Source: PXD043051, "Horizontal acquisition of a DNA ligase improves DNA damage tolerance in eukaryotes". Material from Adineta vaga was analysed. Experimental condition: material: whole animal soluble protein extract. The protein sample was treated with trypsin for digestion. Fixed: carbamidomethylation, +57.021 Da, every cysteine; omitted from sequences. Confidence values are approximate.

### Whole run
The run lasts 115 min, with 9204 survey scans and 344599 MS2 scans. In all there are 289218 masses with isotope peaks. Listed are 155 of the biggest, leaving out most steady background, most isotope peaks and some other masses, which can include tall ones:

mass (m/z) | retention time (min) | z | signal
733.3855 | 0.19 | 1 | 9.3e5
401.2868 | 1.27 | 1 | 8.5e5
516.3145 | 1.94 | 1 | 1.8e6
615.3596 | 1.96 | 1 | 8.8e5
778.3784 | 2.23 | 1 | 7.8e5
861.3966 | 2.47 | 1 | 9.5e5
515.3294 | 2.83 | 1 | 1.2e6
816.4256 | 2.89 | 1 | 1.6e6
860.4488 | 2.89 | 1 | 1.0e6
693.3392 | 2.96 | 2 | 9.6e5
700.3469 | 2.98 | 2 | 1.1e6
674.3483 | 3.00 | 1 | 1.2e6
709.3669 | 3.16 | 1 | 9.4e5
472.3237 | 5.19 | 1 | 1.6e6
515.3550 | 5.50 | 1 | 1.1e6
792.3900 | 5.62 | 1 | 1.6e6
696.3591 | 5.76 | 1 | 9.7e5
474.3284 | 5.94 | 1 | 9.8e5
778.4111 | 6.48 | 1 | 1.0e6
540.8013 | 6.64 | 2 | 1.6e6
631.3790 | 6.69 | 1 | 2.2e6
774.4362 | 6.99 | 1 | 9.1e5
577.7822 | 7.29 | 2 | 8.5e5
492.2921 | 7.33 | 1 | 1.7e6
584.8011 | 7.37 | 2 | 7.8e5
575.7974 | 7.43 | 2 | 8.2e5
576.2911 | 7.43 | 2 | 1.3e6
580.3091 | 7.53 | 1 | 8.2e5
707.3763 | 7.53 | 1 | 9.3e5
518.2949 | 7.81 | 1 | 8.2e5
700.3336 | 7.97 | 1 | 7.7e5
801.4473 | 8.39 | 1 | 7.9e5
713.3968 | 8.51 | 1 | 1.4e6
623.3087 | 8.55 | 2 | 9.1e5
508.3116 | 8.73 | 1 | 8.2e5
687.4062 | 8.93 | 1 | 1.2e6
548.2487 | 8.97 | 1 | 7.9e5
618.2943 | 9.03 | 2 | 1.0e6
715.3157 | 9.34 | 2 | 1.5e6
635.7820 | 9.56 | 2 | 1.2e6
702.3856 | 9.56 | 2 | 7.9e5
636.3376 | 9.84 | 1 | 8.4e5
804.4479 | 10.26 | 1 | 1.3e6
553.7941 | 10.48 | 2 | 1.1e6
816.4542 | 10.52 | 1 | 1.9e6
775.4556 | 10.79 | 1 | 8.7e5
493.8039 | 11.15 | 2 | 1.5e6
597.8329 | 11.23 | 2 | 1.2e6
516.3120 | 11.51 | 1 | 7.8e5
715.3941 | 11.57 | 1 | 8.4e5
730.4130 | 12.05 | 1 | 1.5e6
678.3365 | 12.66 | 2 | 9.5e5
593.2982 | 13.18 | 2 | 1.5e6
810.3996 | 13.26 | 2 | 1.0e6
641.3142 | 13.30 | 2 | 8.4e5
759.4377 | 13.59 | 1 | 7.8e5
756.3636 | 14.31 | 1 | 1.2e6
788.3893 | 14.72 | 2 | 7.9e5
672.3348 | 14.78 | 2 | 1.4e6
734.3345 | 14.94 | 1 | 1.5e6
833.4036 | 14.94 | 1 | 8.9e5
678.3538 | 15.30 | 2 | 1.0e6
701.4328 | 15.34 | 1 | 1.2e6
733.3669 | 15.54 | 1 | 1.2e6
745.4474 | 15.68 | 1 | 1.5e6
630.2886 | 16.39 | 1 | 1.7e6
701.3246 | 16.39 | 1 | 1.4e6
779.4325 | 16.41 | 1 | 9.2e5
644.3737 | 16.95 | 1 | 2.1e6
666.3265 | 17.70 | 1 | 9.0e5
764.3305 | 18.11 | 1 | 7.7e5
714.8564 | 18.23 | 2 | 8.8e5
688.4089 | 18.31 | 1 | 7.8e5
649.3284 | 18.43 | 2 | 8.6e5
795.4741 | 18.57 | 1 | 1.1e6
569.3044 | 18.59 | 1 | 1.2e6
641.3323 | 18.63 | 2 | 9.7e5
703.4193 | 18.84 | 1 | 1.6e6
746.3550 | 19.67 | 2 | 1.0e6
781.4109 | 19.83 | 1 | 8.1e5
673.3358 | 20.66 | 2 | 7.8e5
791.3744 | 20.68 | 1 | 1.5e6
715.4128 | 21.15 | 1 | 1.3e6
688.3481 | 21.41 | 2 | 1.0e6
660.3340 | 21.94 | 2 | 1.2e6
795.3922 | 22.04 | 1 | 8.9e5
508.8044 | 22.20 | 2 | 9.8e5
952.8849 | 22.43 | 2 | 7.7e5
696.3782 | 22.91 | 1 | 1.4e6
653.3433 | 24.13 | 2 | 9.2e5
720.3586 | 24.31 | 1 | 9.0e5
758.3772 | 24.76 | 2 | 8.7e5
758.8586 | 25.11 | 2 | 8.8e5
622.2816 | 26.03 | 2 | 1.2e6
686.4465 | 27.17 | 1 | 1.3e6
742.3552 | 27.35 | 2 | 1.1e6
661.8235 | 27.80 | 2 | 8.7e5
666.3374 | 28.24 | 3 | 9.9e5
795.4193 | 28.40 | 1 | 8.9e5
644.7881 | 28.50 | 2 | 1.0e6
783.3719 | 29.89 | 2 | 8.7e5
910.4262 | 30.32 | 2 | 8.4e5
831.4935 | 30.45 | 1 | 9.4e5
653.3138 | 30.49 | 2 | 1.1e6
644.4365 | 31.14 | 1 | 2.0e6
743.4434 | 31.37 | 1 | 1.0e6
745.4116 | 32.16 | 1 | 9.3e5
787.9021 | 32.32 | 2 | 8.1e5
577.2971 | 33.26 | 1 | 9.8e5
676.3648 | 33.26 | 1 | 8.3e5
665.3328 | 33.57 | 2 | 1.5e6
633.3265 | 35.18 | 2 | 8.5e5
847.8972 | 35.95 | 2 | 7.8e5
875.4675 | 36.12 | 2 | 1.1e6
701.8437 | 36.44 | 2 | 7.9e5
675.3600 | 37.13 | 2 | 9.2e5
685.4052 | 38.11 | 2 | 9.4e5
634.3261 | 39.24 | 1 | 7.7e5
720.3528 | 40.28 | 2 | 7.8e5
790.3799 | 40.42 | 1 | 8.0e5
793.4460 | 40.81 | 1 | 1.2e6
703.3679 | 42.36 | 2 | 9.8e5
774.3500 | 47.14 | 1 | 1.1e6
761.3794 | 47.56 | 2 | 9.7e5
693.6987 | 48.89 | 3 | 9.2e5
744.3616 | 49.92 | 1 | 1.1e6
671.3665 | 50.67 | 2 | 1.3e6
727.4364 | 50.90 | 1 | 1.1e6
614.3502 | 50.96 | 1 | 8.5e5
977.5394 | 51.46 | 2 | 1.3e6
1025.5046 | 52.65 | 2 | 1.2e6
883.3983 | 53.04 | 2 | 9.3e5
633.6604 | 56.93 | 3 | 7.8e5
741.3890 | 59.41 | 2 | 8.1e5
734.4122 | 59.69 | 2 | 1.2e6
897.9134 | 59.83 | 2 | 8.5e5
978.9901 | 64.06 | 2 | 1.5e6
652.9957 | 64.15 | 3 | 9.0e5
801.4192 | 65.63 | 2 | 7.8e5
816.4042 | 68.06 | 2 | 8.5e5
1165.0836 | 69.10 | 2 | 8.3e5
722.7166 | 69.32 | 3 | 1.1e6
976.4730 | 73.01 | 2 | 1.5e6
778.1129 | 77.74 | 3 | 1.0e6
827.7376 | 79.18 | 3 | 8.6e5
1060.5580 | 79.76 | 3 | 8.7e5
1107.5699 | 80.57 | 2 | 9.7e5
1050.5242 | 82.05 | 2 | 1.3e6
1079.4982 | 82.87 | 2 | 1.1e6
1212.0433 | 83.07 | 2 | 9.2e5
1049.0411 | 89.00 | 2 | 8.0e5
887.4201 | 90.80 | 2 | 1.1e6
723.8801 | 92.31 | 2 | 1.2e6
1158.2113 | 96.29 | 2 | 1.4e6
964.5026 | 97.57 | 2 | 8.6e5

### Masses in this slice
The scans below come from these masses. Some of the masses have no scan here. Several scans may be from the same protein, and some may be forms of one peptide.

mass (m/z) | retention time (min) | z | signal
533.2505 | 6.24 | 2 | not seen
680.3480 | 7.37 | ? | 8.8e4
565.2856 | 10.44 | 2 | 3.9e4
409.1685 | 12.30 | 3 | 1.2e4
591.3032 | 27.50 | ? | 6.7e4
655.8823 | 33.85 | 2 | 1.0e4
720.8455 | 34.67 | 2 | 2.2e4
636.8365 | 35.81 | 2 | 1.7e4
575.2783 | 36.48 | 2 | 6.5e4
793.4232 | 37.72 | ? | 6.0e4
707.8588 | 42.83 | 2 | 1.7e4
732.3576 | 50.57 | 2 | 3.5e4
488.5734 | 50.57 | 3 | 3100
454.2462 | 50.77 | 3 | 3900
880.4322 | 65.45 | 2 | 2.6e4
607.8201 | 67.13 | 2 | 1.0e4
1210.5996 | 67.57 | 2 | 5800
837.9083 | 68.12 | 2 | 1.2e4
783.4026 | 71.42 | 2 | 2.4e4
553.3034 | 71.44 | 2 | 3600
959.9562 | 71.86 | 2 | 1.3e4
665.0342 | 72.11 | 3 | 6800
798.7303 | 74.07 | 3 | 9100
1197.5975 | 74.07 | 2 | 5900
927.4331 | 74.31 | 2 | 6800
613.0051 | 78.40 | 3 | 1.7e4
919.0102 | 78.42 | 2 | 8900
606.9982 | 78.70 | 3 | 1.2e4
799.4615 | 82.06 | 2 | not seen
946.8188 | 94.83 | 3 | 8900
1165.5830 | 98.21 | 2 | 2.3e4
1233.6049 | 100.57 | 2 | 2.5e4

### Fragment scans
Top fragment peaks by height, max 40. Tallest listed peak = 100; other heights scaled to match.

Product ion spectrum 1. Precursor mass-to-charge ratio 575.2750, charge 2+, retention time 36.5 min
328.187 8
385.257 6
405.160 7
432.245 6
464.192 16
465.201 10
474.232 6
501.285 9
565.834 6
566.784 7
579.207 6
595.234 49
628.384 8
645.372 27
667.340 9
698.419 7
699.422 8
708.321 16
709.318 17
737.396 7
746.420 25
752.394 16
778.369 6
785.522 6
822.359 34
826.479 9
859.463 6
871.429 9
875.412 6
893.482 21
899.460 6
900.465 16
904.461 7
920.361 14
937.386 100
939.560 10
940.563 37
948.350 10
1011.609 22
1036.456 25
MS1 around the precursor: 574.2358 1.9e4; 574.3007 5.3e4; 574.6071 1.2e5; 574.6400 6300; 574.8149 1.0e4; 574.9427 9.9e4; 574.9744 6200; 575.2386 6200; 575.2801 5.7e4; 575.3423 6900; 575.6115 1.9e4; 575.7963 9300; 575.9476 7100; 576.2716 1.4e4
Putative peptide: IVDNLMECR
Match probability: 99%
Annotated peaks: y3 at 464.192, y4 at 595.234, y5 at 708.321, y6 at 822.359, y7 at 937.386, y8 at 1036.456, b3 at 328.187, y7-NH3 at 920.361
Likely co-fragmented peptide: CPFTGNVSIR (2+), giving b3 at 405.160, y6 at 645.372, y7 at 746.420, y8 at 893.482

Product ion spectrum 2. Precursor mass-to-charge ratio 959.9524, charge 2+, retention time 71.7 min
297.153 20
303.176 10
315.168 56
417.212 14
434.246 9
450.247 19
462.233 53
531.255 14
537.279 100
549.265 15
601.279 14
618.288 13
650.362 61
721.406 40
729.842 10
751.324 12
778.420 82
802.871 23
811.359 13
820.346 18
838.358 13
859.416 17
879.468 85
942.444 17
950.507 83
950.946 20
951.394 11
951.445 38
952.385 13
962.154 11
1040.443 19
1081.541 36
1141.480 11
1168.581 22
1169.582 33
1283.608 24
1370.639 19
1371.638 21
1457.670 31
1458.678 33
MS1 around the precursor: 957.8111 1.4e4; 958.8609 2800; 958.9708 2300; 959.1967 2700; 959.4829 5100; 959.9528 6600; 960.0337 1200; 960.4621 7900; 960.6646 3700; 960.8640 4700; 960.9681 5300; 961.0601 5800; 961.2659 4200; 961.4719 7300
Putative peptide: NSLFSSDSMATGALSFQR
Match probability: 99%
Annotated peaks: y2 at 303.176, y3 at 450.247, y4 at 537.279, y5 at 650.362, y6 at 721.406, y7 at 778.420, y8 at 879.468, y9 at 950.507, y10 at 1081.541, y11 at 1168.581, y12 at 1283.608, y13 at 1370.639, y14 at 1457.670, y15 2+ at 802.871, y16 2+ at 859.416, b3 at 315.168, b4 at 462.233, b5 at 549.265, b7 at 751.324, b8 at 838.358, b10 at 1040.443, b11 at 1141.480, b3-H2O at 297.153, b5-H2O at 531.255, b6-H2O at 618.288, b8-H2O at 820.346, b9-H2O at 951.394, parent-H2O 2+ at 950.946, parent-NH3 2+ at 951.445, y13 M+1 at 1371.638, y14 M+1 at 1458.678

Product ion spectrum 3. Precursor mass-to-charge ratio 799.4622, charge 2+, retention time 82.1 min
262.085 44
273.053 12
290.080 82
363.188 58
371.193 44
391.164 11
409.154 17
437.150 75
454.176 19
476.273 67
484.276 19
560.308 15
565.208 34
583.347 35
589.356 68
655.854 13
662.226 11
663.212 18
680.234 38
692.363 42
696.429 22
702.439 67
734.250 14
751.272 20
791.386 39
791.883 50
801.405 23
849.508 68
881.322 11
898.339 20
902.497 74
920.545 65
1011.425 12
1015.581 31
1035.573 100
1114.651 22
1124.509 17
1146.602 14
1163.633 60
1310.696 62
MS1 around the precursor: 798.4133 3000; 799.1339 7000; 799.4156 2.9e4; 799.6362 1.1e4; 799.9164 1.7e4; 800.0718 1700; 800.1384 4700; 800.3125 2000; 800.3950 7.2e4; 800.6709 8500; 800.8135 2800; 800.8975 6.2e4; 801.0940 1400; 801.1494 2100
Putative peptide: LEQIVLPLPGYDIK
Match probability: 90%
Annotated peaks: y6 at 692.363, y8 at 902.497, y9 at 1015.581, y10 at 1114.651, b3 at 371.193, b4 at 484.276, b5 at 583.347, b6 at 696.429
Likely co-fragmented peptide: CEFQDAFLLISEK (2+), giving b2 at 290.080, y3 at 363.188, b3 at 437.150, y4 at 476.273, b4 at 565.208, y5 at 589.356, b5 at 680.234, y6 at 702.439, b6 at 751.272, y7 at 849.508, b7 at 898.339, y8 at 920.545, b8 at 1011.425, y9 at 1035.573, b9 at 1124.509, y10 at 1163.633, y11 at 1310.696

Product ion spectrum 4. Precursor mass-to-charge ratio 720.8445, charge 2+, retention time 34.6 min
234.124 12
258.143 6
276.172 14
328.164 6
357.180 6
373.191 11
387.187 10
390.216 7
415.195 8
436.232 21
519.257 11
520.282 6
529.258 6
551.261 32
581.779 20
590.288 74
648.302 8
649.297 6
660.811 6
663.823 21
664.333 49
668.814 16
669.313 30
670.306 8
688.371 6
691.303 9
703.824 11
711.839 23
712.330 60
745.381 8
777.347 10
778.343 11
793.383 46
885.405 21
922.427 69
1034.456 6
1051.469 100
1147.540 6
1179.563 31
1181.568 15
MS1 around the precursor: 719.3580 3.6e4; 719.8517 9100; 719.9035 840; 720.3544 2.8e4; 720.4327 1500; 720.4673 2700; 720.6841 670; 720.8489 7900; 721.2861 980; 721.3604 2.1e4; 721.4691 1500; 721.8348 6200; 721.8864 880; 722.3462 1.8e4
Putative peptide: NFKEEEIDNFR
Match probability: 99%
Annotated peaks: y3 at 436.232, y4 at 551.261, y5 at 664.333, y6 at 793.383, y7 at 922.427, y8 at 1051.469, y9 at 1179.563, y9 2+ at 590.288, y10 2+ at 663.823, b3 at 390.216, b4 at 519.257, b5 at 648.302, b6 at 777.347, y8-NH3 at 1034.456, y9-NH3 2+ at 581.779, b3-NH3 at 373.191, a2 at 234.124, parent-H2O 2+ at 711.839, parent-NH3 2+ at 712.330, int(KE) at 258.143, int(FK) at 276.172, int(KEE) at 387.187

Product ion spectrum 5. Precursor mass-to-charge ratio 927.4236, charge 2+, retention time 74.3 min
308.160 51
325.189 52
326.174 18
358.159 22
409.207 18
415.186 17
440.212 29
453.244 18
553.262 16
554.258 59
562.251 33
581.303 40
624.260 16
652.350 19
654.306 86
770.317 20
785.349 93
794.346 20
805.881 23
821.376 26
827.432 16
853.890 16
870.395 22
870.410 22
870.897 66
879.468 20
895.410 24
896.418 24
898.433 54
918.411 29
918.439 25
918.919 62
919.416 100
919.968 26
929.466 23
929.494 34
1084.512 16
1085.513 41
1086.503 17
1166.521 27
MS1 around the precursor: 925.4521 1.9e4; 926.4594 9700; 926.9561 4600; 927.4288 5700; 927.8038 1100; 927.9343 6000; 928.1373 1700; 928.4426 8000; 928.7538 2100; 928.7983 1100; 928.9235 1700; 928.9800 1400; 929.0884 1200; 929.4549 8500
Putative peptide: NPIDNSEWLMTGSFDK
Match probability: 99%
Annotated peaks: y3 at 409.207, y5 at 553.262, y6 at 654.306, y7 at 785.349, y8 at 898.433, y9 at 1084.512, y15 2+ at 870.395, b3 at 325.189, b4 at 440.212, b5 at 554.258, b7 at 770.317, b3-NH3 at 308.160, b6-NH3 at 624.260, parent-H2O 2+ at 918.411, parent-NH3 2+ at 918.919, parent-NH3 2+ M+1 at 919.416

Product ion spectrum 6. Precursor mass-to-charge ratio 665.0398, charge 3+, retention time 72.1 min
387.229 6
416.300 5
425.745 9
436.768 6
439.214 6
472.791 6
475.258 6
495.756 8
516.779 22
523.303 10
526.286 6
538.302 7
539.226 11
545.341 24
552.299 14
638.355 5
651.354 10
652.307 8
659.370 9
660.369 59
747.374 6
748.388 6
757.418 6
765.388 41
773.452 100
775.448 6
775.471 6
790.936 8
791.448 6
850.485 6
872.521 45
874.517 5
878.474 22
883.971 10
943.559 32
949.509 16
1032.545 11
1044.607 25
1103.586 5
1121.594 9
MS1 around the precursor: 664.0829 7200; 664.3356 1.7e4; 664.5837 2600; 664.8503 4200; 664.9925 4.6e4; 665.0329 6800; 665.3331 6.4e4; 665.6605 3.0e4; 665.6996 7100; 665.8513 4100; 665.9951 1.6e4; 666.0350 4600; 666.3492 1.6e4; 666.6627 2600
Putative peptide: LLDAHTNIATAVLDEIKR
Match probability: 99%
Annotated peaks: y3 at 416.300, y4 at 545.341, y5 at 660.369, y6 at 773.452, y6 2+ at 387.229, y7 at 872.521, y7 2+ at 436.768, y8 at 943.559, y9 at 1044.607, y14 2+ at 790.936, y16 2+ at 883.971, b6 at 651.354, b7 at 765.388, b8 at 878.474, b9 at 949.509, b9 2+ at 475.258, b11 at 1121.594, b7-H2O at 747.374, b10-H2O at 1032.545, b10-H2O 2+ at 516.779, b11-H2O at 1103.586, b11-H2O 2+ at 552.299, a8 at 850.485, parent-NH3 3+ at 659.370

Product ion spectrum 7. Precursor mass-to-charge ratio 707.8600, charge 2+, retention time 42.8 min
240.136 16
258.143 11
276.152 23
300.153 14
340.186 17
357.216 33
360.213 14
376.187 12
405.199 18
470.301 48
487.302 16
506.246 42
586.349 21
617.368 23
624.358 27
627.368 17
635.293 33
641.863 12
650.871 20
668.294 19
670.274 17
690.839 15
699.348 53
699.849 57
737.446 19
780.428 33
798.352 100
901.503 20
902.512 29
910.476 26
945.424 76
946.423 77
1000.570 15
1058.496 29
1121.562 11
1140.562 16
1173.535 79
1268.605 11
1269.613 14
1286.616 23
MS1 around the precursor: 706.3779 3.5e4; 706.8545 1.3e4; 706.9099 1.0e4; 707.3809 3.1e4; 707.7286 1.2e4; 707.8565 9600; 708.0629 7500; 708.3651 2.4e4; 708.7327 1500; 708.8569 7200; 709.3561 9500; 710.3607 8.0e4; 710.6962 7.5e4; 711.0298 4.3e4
Putative peptide: unassigned

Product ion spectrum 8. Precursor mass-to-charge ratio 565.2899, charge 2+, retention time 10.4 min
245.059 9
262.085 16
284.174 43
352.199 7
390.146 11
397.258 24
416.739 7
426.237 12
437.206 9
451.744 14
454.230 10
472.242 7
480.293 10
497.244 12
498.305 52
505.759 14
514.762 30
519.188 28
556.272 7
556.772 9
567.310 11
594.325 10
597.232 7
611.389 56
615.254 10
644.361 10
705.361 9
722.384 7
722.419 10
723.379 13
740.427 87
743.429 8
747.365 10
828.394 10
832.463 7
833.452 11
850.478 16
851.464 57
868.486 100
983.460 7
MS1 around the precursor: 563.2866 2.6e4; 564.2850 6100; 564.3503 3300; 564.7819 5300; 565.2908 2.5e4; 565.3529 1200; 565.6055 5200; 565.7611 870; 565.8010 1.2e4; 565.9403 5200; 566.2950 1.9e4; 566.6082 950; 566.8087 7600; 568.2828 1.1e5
Putative peptide: none found

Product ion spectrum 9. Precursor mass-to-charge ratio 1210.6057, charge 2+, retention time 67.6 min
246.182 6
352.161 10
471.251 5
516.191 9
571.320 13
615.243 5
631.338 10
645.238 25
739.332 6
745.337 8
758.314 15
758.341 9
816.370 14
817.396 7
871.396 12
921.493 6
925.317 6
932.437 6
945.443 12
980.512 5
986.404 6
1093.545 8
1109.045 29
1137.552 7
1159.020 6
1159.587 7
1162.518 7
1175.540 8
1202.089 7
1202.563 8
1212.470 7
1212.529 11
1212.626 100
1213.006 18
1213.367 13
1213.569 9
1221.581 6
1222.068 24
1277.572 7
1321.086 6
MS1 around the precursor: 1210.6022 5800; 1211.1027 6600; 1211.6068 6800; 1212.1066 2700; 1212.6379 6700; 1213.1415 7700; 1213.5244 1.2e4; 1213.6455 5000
Putative peptide: unknown

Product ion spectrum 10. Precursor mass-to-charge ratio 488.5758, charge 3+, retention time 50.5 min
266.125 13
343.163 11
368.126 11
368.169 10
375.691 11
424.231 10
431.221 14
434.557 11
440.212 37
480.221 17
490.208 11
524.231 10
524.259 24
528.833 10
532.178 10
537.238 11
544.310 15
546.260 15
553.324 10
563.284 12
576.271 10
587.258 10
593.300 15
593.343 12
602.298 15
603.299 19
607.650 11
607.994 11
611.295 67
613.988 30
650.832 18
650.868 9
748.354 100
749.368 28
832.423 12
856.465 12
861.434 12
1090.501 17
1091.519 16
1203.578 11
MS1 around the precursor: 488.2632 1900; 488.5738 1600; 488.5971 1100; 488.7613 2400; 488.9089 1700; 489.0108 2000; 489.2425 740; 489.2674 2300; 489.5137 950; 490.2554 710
Putative peptide: YPLNDIHSWYR
Match probability: 99%
Annotated peaks: y3 at 524.259, y4 at 611.295, y5 at 748.354, y6 at 861.434, y6 2+ at 431.221, y8 at 1090.501, y9 at 1203.578, y9 2+ at 602.298, y10 2+ at 650.832, y7-NH3 2+ at 480.221, y8-NH3 2+ at 537.238, y9-H2O 2+ at 593.300, int(LND) at 343.163, int(PLND) at 440.212

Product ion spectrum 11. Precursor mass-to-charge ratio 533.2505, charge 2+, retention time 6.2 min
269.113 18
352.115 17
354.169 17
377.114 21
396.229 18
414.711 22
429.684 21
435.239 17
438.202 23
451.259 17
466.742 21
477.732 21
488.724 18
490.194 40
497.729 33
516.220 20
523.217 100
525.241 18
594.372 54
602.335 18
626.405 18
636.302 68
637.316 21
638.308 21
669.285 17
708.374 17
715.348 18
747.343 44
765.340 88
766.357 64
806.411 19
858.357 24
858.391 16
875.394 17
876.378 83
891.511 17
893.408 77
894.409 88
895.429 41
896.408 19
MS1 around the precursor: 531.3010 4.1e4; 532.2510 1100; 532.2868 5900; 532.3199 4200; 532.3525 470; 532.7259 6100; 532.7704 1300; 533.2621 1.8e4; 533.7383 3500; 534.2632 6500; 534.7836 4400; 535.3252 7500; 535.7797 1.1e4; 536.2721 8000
Putative peptide: unknown

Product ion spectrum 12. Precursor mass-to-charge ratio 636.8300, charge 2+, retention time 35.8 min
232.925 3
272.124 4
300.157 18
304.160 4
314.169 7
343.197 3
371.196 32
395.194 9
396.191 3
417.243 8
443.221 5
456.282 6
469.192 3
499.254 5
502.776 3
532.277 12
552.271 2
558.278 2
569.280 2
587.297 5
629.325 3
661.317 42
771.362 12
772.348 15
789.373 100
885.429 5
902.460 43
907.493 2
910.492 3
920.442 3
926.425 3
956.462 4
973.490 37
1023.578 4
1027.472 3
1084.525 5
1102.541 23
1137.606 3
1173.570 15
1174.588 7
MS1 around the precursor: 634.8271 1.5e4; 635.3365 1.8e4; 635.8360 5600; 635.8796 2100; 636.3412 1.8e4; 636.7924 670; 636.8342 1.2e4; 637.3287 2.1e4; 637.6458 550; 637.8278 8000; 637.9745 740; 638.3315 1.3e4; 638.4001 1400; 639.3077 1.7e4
Putative peptide: VAEAIQEDIER
Match probability: 99%
Annotated peaks: y2 at 304.160, y3 at 417.243, y4 at 532.277, y5 at 661.317, y6 at 789.373, y6 2+ at 395.194, y7 at 902.460, y8 at 973.490, y9 at 1102.541, y10 at 1173.570, y10 2+ at 587.297, b3 at 300.157, b4 at 371.196, y6-H2O at 771.362, y6-NH3 at 772.348, y7-NH3 at 885.429, y7-NH3 2+ at 443.221, y8-NH3 at 956.462, y9-H2O at 1084.525, a4 at 343.197, int(AEA) at 272.124

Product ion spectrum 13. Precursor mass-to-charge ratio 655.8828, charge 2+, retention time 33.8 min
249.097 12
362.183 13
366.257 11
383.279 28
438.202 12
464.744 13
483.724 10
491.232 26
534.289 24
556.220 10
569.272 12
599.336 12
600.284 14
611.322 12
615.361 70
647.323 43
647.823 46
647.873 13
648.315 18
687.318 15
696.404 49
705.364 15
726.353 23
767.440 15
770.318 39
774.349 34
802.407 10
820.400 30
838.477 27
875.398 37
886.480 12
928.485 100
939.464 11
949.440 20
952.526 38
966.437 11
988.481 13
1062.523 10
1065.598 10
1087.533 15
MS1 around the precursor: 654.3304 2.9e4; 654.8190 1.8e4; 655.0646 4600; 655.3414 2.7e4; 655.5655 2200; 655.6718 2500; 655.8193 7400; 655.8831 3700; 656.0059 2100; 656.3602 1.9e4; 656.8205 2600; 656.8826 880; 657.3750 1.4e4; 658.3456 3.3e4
Putative peptide: LLRPTDAANIAR
Match probability: 99%
Annotated peaks: y6 at 615.361, y9 at 928.485, y9 2+ at 464.744, y11 2+ at 599.336, b3 at 383.279, b6 at 696.404, b7 at 767.440, b8 at 838.477, b9 at 952.526, b10 at 1065.598, y10-NH3 2+ at 534.289, b3-NH3 at 366.257

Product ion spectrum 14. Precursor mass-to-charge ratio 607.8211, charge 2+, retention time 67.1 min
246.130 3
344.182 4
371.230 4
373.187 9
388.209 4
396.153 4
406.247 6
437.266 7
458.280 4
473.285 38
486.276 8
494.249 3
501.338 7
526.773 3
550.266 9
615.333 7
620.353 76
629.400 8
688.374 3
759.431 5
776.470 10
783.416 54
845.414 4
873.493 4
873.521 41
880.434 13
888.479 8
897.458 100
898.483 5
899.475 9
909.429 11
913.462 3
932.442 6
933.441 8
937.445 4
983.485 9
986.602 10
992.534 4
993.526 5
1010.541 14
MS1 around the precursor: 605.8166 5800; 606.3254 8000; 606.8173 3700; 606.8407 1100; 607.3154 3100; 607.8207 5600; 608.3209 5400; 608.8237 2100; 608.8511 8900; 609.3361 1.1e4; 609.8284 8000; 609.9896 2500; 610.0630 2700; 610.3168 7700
Putative peptide: GFINYFGLQR
Match probability: 99%
Annotated peaks: y4 at 473.285, y5 at 620.353, y6 at 783.416, y7 at 897.458, y8 at 1010.541, y7-NH3 at 880.434

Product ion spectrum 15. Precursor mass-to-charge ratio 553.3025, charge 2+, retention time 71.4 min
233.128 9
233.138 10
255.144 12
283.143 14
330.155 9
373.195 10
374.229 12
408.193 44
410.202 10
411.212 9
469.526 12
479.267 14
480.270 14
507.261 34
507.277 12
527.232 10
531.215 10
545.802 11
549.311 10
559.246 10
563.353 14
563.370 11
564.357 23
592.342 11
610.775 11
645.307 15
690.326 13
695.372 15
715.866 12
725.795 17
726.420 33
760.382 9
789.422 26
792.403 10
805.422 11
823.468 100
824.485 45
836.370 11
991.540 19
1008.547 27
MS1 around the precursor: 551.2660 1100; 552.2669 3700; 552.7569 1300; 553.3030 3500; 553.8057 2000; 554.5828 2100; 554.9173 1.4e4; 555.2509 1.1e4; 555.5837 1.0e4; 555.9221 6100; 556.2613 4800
Putative peptide: PGQPYFVLGK
Match probability: 99%
Annotated peaks: y5 at 563.353, y6 at 726.420, y7 at 823.468, y9 at 1008.547, b3 at 283.143, b6 at 690.326, y9-NH3 at 991.540, a3 at 255.144, int(PYF) at 408.193, int(PYFV) at 507.261

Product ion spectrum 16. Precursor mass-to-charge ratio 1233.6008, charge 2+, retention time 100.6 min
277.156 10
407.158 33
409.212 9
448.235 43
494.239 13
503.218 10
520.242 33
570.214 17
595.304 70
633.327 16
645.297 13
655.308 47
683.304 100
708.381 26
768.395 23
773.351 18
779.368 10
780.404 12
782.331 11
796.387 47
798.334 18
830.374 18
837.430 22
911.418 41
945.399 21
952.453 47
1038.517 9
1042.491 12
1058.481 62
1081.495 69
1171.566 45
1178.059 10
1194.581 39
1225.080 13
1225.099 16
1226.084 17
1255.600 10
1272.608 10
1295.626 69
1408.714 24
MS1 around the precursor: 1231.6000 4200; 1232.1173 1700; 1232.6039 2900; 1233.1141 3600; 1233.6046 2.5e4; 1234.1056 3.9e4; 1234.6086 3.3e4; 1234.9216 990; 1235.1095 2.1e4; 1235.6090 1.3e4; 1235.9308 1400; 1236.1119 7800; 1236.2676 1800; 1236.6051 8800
Putative peptide: IYDQYLDFITLEDELFCLR
Match probability: 99%
Annotated peaks: y3 at 448.235, y4 at 595.304, y5 at 708.381, y6 at 837.430, y7 at 952.453, y8 at 1081.495, y9 at 1194.581, y10 at 1295.626, y11 at 1408.714, b2 at 277.156, b4 at 520.242, b5 at 683.304, b6 at 796.387, b7 at 911.418, b8 at 1058.481, b9 at 1171.566, b10 at 1272.608, b4-NH3 at 503.218, b6-NH3 at 779.368, b10-NH3 at 1255.600, a5 at 655.308, a6 at 768.395, parent-NH3 2+ at 1225.080, int(YDQ) at 407.158

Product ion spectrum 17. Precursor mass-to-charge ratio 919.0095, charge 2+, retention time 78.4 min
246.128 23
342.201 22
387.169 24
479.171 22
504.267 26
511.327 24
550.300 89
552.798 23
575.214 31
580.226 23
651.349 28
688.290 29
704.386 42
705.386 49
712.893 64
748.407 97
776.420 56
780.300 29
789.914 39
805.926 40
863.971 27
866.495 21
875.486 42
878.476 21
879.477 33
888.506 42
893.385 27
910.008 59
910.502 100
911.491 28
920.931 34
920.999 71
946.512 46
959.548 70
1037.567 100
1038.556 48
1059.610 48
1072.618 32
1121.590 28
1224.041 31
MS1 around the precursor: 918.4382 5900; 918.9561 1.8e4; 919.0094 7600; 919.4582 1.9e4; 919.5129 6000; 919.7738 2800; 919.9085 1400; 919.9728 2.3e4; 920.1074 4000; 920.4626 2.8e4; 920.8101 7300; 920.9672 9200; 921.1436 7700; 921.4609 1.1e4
Compared with scan 6, this peptide measures about 156.09 Da lighter. Shared peaks include scan 6's b6, b8 and b11. Shifted by that mass, divided by the ion's charge: scan 6's y5 to 504.267 (y4 here), y9 to 888.506 (y8 here), y14 2+ to 712.893 (y13 2+ here), y16 2+ to 805.926 (y15 2+ here).
Putative peptide: LLDAHTNIATAVLDEIK
Match probability: 99%
Annotated peaks: y4 at 504.267, y8 at 888.506, y9 at 959.548, y10 at 1072.618, y13 2+ at 712.893, y14 2+ at 748.407, y15 2+ at 805.926, b3 at 342.201, b5 at 550.300, b6 at 651.349, b8 at 878.476, b11 at 1121.590, y13-NH3 2+ at 704.386, parent-H2O 2+ at 910.008, parent-NH3 2+ at 910.502

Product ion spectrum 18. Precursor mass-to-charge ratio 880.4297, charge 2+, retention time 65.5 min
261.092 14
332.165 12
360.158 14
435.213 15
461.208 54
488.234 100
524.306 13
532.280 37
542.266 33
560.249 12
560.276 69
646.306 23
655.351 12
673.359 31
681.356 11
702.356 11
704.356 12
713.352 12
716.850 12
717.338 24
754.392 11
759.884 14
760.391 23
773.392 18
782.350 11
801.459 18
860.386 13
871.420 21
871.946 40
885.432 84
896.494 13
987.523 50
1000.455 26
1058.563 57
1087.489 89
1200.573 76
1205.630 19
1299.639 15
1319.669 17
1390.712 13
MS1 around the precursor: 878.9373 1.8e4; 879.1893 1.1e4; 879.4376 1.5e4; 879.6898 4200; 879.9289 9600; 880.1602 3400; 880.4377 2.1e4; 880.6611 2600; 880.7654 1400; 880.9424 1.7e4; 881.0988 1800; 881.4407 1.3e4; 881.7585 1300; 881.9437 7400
Putative peptide: SLMEVLSDPAAGTPEDK
Match probability: 99%
Annotated peaks: y4 at 488.234, y6 at 646.306, y7 at 717.338, y9 at 885.432, y10 at 1000.455, y11 at 1087.489, y12 at 1200.573, y13 at 1299.639, b3 at 332.165, b4 at 461.208, b5 at 560.276, b6 at 673.359, b7 at 760.391, b5-H2O at 542.266, b6-H2O at 655.351, a5 at 532.280, parent-H2O 2+ at 871.420, int(ME) at 261.092, int(MEV) at 360.158

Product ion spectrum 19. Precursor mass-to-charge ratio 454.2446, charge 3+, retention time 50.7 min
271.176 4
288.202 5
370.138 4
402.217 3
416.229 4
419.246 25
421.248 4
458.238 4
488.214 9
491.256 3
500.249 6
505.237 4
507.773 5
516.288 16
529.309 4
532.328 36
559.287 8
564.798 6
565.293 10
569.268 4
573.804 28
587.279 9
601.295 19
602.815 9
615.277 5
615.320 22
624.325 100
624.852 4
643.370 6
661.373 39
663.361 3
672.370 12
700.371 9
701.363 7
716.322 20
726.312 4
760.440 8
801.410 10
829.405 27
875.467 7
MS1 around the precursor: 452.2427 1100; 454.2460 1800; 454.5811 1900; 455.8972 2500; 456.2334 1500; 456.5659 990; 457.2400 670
Putative peptide: LTDRDVELMLR
Match probability: 99%
Annotated peaks: y2 at 288.202, y3 at 419.246, y4 at 532.328, y5 at 661.373, y6 at 760.440, y7 at 875.467, y8 2+ at 516.288, y9 2+ at 573.804, y10 2+ at 624.325, b5 at 601.295, b6 at 700.371, b7 at 829.405, y2-NH3 at 271.176, y3-NH3 at 402.217, y8-NH3 2+ at 507.773, y9-H2O 2+ at 564.798, y9-NH3 2+ at 565.293, y10-H2O 2+ at 615.320, a6 at 672.370, a7 at 801.410, int(TDRD) at 488.214, int(RDVE) at 500.249

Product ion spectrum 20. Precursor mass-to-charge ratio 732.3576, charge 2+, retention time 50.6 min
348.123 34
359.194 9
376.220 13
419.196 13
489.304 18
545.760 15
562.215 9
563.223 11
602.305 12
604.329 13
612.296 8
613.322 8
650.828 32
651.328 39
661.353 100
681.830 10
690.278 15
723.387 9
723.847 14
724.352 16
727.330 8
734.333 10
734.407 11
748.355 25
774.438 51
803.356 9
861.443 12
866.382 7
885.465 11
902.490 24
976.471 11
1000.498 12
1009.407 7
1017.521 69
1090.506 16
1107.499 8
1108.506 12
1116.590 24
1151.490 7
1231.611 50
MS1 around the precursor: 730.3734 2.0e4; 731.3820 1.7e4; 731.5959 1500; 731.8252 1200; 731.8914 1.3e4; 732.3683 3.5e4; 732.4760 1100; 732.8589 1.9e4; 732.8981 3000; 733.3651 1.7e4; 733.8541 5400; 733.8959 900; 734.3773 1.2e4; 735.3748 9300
Same neutral mass as scan 10, in a different charge state and at about the same time. Shared peaks include scan 10's y5, y6, y8, y9 2+ and y10 2+.
Putative peptide: YPLNDIHSWYR
Match probability: 99%
Annotated peaks: y5 at 748.355, y6 at 861.443, y7 at 976.471, y8 at 1090.506, y8 2+ at 545.760, y9 2+ at 602.305, y10 2+ at 650.828, parent-NH3 2+ at 723.847, y10 2+ M+1 at 651.328, parent-NH3 2+ M+1 at 724.352

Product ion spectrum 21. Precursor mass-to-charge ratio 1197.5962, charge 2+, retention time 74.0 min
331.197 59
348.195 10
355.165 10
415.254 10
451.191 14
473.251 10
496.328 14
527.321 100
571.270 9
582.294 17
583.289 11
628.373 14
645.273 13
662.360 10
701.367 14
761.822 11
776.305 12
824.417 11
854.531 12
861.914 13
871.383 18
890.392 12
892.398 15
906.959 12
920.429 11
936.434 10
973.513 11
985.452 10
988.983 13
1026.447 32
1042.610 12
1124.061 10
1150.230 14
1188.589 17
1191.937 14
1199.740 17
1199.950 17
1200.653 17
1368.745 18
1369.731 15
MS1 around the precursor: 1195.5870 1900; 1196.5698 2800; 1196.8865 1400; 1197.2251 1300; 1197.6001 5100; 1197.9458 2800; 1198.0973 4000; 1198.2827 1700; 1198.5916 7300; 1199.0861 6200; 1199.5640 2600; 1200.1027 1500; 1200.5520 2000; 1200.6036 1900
Putative peptide: FSIAYFCHPNDSTLLTPVPSK
Match probability: 90%
Annotated peaks: y3 at 331.197, y5 at 527.321, y6 at 628.373, y8 at 854.531, y10 at 1042.610, y13 at 1368.745, y16 2+ at 906.959, y20 2+ at 1124.061, b3 at 348.195, b5 at 582.294, b8 at 1026.447, y15-H2O 2+ at 824.417, b7-H2O at 871.383, b13-H2O 2+ at 761.822, parent-H2O 2+ at 1188.589, int(STLL) at 415.254

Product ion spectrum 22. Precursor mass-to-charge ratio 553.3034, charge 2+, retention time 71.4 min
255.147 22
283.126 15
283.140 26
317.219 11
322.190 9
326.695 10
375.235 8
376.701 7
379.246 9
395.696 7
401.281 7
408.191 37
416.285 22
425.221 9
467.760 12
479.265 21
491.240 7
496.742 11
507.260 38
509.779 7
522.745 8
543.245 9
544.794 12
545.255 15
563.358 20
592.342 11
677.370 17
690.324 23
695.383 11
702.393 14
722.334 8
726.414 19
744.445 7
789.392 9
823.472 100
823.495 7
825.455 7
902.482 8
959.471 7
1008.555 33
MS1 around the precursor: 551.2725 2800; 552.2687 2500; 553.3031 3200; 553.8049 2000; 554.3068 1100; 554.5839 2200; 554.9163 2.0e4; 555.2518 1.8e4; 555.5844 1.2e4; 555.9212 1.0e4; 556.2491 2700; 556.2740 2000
The same precursor as scan 15 and at about the same time. Shared peaks include that scan's b3, b6, y5, y6, y7 and y9.
Putative peptide: PGQPYFVLGK
Match probability: 99%
Annotated peaks: y3 at 317.219, y4 at 416.285, y5 at 563.358, y6 at 726.414, y7 at 823.472, y9 at 1008.555, b3 at 283.140, b6 at 690.324, b7 at 789.392, b8 at 902.482, y8-NH3 2+ at 467.760, a3 at 255.147, parent-NH3 2+ at 544.794, int(PYF) at 408.191, int(PYFV) at 507.260, int(PYFVLG) at 677.370

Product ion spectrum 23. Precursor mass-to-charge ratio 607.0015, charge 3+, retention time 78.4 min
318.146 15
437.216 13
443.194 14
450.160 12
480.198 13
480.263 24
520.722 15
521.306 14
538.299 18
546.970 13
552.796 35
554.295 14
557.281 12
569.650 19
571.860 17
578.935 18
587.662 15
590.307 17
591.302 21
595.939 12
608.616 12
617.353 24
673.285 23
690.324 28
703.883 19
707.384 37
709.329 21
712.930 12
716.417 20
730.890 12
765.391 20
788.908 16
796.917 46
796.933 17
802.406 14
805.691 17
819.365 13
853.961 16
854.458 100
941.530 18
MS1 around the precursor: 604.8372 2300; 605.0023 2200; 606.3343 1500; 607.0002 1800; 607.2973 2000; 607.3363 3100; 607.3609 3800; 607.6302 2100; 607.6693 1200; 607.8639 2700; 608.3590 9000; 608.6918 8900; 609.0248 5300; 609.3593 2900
Putative peptide: LLDAHTNIAT(-h2o)AVLDEIK
Match probability: 35%
Annotated peaks: y5 at 617.353, y6 at 716.417, y9 at 941.530, y13 2+ at 703.883, y15 2+ at 796.917, b7 at 765.391, y14-NH3 2+ at 730.890, b14-NH3 2+ at 707.384, int(LDAH) at 437.216

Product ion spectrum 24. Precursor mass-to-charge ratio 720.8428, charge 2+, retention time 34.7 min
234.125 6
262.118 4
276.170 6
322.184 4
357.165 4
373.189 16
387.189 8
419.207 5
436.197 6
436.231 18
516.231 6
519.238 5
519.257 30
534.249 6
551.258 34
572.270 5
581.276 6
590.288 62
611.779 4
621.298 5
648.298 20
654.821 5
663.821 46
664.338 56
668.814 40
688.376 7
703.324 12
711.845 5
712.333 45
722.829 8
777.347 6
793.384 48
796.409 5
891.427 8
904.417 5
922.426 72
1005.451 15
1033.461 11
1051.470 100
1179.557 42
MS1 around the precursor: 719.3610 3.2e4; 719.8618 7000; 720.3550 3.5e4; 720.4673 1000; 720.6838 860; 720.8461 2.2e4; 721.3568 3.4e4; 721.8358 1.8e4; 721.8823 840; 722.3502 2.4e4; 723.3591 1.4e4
Same precursor as scan 4 and at about the same time. Recurring here: scan 4's y4, y5, y6, y7, y8, y9, y9 2+ and y10 2+.
Putative peptide: NFKEEEIDNFR
Match probability: 99%
Annotated peaks: y2 at 322.184, y3 at 436.231, y4 at 551.258, y5 at 664.338, y6 at 793.384, y7 at 922.426, y8 at 1051.470, y9 at 1179.557, y9 2+ at 590.288, y10 2+ at 663.821, b2 at 262.118, b4 at 519.257, b5 at 648.298, b6 at 777.347, b8 at 1005.451, y3-NH3 at 419.207, y7-H2O at 904.417, y8-H2O at 1033.461, y9-H2O 2+ at 581.276, b3-NH3 at 373.189, a2 at 234.125, parent-NH3 2+ at 712.333, int(FK) at 276.170, int(KEE) at 387.189, int(KEEE) at 516.231

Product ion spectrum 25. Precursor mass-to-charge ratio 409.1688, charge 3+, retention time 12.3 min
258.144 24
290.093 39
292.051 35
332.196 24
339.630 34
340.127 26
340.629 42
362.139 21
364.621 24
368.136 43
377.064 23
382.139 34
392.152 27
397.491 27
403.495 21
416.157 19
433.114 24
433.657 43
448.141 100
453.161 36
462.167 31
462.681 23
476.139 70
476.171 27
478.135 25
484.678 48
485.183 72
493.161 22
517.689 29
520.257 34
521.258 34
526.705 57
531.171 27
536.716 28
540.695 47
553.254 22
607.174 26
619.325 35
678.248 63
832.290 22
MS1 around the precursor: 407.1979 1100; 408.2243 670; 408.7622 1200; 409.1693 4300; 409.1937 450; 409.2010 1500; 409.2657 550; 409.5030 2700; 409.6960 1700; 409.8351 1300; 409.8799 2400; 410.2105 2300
Putative peptide: no confident match

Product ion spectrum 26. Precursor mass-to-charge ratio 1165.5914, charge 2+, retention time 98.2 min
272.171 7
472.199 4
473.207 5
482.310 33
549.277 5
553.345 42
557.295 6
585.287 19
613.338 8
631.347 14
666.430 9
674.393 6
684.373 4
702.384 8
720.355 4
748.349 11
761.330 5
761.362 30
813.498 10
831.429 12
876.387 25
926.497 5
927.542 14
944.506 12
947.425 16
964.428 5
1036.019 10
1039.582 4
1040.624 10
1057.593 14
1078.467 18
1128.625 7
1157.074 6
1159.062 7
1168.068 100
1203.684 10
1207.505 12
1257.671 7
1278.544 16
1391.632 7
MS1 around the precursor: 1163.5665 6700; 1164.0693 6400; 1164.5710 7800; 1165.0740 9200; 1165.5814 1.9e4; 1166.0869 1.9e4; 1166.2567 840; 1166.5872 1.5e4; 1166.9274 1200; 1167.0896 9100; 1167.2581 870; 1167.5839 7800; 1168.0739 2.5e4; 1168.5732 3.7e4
Putative peptide: DLADGLYESYYLNFIAPIPR
Match probability: 99%
Annotated peaks: y2 at 272.171, y4 at 482.310, y5 at 553.345, y6 at 666.430, y7 at 813.498, y8 at 927.542, y9 at 1040.624, y10 at 1203.684, b5 at 472.199, b6 at 585.287, b7 at 748.349, b9 at 964.428, a6 at 557.295, a7 at 720.355, parent-NH3 2+ at 1157.074

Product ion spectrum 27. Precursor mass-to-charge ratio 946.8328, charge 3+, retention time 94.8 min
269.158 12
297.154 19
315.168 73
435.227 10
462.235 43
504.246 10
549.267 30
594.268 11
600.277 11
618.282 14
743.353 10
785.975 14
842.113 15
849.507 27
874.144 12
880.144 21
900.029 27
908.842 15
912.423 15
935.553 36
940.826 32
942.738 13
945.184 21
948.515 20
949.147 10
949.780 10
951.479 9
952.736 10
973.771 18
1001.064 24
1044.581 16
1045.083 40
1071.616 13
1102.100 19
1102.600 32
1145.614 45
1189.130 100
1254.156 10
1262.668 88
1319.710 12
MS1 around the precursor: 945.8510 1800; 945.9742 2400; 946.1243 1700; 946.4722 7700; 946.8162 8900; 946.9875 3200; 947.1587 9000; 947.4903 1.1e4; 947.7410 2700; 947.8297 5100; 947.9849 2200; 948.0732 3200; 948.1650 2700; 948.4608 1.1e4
Compared with scan 2, the neutral mass is about 919.59 Da heavier. Recurring here: that scan's b3, b4 and b5. Moved by the same mass, divided by the ion's charge: scan 2's y15 2+ to 1262.668 (y23 2+ here).
Putative peptide: NSLFSSDSMATGALSFQRPLLVILDR
Match probability: 90%
Annotated peaks: y15 2+ at 849.507, y16 2+ at 900.029, y17 2+ at 935.553, y18 2+ at 1001.064, y19 2+ at 1044.581, y20 2+ at 1102.100, y21 2+ at 1145.614, y22 2+ at 1189.130, y23 2+ at 1262.668, y23 3+ at 842.113, b3 at 315.168, b4 at 462.235, b5 at 549.267, y23-NH3 2+ at 1254.156, b3-H2O at 297.154, b6-H2O at 618.282, parent-H2O 3+ at 940.826, int(SLFS) at 435.227, y19 2+ M+1 at 1045.083, y20 2+ M+1 at 1102.600

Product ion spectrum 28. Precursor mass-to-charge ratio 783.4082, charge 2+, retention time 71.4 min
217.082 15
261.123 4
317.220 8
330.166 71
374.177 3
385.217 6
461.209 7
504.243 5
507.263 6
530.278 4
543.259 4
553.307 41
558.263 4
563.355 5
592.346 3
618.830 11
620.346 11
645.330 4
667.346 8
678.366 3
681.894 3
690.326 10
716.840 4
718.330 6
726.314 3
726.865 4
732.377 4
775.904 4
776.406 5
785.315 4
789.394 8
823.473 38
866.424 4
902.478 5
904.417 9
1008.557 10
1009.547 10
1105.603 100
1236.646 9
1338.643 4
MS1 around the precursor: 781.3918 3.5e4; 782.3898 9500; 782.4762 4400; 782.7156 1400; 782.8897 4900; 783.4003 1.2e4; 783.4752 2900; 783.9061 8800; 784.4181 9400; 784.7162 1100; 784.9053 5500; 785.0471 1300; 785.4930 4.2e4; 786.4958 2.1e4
Relative to scan 22, the neutral mass is about 460.21 Da heavier. The two peak together, so the shorter may have broken off the longer in the ion source. Shared peaks include that scan's y3, y5, y7 and y9.
Putative peptide: SEIMPGQPYFVLGK
Match probability: 99%
Annotated peaks: y3 at 317.220, y5 at 563.355, y7 at 823.473, y9 at 1008.557, y10 at 1105.603, y10 2+ at 553.307, y11 at 1236.646, y11 2+ at 618.830, b2 at 217.082, b3 at 330.166, b4 at 461.209, b5 at 558.263, b7-NH3 at 726.314, int(PY) at 261.123, int(EIM) at 374.177, int(PYFV) at 507.263, int(PGQPY) at 543.259, int(PYFVL) at 620.346, int(PGQPYF) at 690.326

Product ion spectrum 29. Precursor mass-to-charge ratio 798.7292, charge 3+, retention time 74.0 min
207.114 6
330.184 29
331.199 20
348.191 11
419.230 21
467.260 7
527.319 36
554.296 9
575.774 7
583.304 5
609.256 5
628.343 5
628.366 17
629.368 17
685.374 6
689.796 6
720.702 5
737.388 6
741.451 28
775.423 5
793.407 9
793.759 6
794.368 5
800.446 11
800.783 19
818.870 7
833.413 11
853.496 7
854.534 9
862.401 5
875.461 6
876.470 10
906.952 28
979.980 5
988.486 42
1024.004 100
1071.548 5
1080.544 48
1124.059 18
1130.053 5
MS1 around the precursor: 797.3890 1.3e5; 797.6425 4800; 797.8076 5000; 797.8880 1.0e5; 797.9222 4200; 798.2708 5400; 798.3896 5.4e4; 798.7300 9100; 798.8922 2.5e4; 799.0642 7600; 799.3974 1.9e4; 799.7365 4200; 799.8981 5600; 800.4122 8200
The same neutral mass as scan 21, at another charge and at about the same time. Shared peaks include scan 21's b3, y3, y5, y6, y8, y16 2+ and y20 2+.
Putative peptide: FSIAYFCHPNDSTLLTPVPSK
Match probability: 99%
Annotated peaks: y3 at 331.199, y5 at 527.319, y6 at 628.366, y7 at 741.451, y8 at 854.534, y15 2+ at 833.413, y16 2+ at 906.952, y17 2+ at 988.486, y18 2+ at 1024.004, y19 2+ at 1080.544, y19 3+ at 720.702, y20 2+ at 1124.059, b3 at 348.191, b4 at 419.230, y17-NH3 2+ at 979.980, y19-H2O 2+ at 1071.548, b3-H2O at 330.184, a2 at 207.114

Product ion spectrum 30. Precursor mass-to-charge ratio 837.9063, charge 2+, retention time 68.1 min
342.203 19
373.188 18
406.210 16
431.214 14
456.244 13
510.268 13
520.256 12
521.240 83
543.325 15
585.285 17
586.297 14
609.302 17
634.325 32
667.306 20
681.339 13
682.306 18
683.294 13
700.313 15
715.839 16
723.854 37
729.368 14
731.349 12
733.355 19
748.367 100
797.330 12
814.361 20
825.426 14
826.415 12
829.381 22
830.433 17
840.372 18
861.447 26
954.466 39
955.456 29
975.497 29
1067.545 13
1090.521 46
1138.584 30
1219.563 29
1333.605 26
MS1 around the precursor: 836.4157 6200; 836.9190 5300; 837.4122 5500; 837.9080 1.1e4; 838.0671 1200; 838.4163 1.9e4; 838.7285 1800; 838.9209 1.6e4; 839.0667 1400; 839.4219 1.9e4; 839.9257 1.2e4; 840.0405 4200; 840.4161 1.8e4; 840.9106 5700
Putative peptide: unknown

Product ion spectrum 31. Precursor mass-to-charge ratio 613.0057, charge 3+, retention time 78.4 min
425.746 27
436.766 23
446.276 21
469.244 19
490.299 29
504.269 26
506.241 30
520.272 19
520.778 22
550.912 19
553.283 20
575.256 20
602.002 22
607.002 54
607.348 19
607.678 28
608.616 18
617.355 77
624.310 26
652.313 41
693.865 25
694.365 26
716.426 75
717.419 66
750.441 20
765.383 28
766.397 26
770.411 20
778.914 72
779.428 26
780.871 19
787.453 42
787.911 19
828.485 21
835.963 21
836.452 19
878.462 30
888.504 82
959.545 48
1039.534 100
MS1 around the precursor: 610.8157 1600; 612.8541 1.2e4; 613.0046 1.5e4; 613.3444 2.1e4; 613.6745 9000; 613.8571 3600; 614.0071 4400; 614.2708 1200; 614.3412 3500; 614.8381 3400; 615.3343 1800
Same neutral mass as scan 17, in a different charge state and at about the same time. Recurring here: that scan's b8, y4, y8 and y9.
Putative peptide: LLDAHTNIATAVLDEIK
Match probability: 90%
Annotated peaks: y4 at 504.269, y5 at 617.355, y6 at 716.426, y7 at 787.453, y8 at 888.504, y9 at 959.545, b7 at 765.383, b8 at 878.462, parent-H2O 3+ at 607.002

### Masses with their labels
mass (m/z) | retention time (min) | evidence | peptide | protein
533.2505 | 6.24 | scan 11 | not assigned | -
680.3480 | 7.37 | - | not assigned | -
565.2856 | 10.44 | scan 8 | not assigned | -
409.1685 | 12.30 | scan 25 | not assigned | -
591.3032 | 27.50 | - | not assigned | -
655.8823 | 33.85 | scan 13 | LLRPTDAANIAR | a variant or close relative of EF-hand domain-containing protein (A0A816A371)
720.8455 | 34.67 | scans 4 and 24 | NFKEEEIDNFR | EF-hand domain-containing protein (A0A816A371)
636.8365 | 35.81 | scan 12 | VAEAIQEDIER | EF-hand domain-containing protein (A0A816A371)
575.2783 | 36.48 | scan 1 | IVDNLMECR | EF-hand domain-containing protein (A0A816A371)
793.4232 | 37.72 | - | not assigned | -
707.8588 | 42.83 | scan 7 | not assigned | -
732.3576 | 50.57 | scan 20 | YPLNDIHSWYR | TRUD domain-containing protein (A0A818H8I8)
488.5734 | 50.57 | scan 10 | YPLNDIHSWYR | TRUD domain-containing protein (A0A818H8I8)
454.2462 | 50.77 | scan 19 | LTDRDVELMLR | EF-hand domain-containing protein (A0A816A371)
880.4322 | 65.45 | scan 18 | SLMEVLSDPAAGTPEDK | EF-hand domain-containing protein (A0A816A371)
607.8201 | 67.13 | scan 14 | GFINYFGLQR | TRUD domain-containing protein (A0A818H8I8)
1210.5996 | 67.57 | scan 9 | not assigned | -
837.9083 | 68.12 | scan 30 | not assigned | -
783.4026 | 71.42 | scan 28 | SEIMPGQPYFVLGK | Uncharacterized protein (A0A814VJA9)
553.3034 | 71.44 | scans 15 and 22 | PGQPYFVLGK | Uncharacterized protein (A0A814VJA9)
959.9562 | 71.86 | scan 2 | NSLFSSDSMATGALSFQR | EF-hand domain-containing protein (A0A816A371)
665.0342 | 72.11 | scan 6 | LLDAHTNIATAVLDEIKR | EF-hand domain-containing protein (A0A816A371)
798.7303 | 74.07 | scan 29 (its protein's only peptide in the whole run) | FSIAYFCHPNDSTLLTPVPSK | Fe2OG dioxygenase domain-containing protein (A0A814LPY1) (rests on one peptide)
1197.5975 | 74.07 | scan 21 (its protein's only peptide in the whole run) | FSIAYFCHPNDSTLLTPVPSK | Fe2OG dioxygenase domain-containing protein (A0A814LPY1) (rests on one peptide)
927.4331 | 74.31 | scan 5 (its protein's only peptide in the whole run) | NPIDNSEWLMTGSFDK | Uncharacterized protein (A0A813RZP3) (rests on one peptide)
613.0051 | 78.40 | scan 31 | LLDAHTNIATAVLDEIK | EF-hand domain-containing protein (A0A816A371)
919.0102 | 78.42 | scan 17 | LLDAHTNIATAVLDEIK | EF-hand domain-containing protein (A0A816A371)
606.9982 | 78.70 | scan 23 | LLDAHTNIAT(-h2o)AVLDEIK (only a guess) | EF-hand domain-containing protein (A0A816A371), if the peptide is right
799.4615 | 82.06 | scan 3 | LEQIVLPLPGYDIK | TRUD domain-containing protein (A0A818H8I8)
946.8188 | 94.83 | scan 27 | NSLFSSDSMATGALSFQRPLLVILDR | EF-hand domain-containing protein (A0A816A371)
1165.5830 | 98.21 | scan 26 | DLADGLYESYYLNFIAPIPR | EF-hand domain-containing protein (A0A816A371)
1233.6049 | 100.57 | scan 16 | IYDQYLDFITLEDELFCLR | a variant or close relative of EF-hand domain-containing protein (A0A816A371)

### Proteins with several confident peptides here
- Scans 1, 2, 4, 6, 12, 13, 16, 17, 18, 19, 24, 26, 27 and 31: 12 peptides of EF-hand domain-containing protein (XAT740_LOCUS46565, A0A816A371, Adineta ricciae) or of its close relatives. Scan 23 may belong here too.
- Scans 3, 10, 14 and 20: 3 peptides of TRUD domain-containing protein (OKA104_LOCUS1659, A0A818H8I8, Adineta steineri). These scans cover residues 286-295 and 445-469 of its 624 residues.
- Scans 15, 22 and 28: 2 peptides of Uncharacterized protein (EDS130_LOCUS24834, A0A814VJA9, Adineta ricciae). These scans cover residues 146-159 of its 208 residues.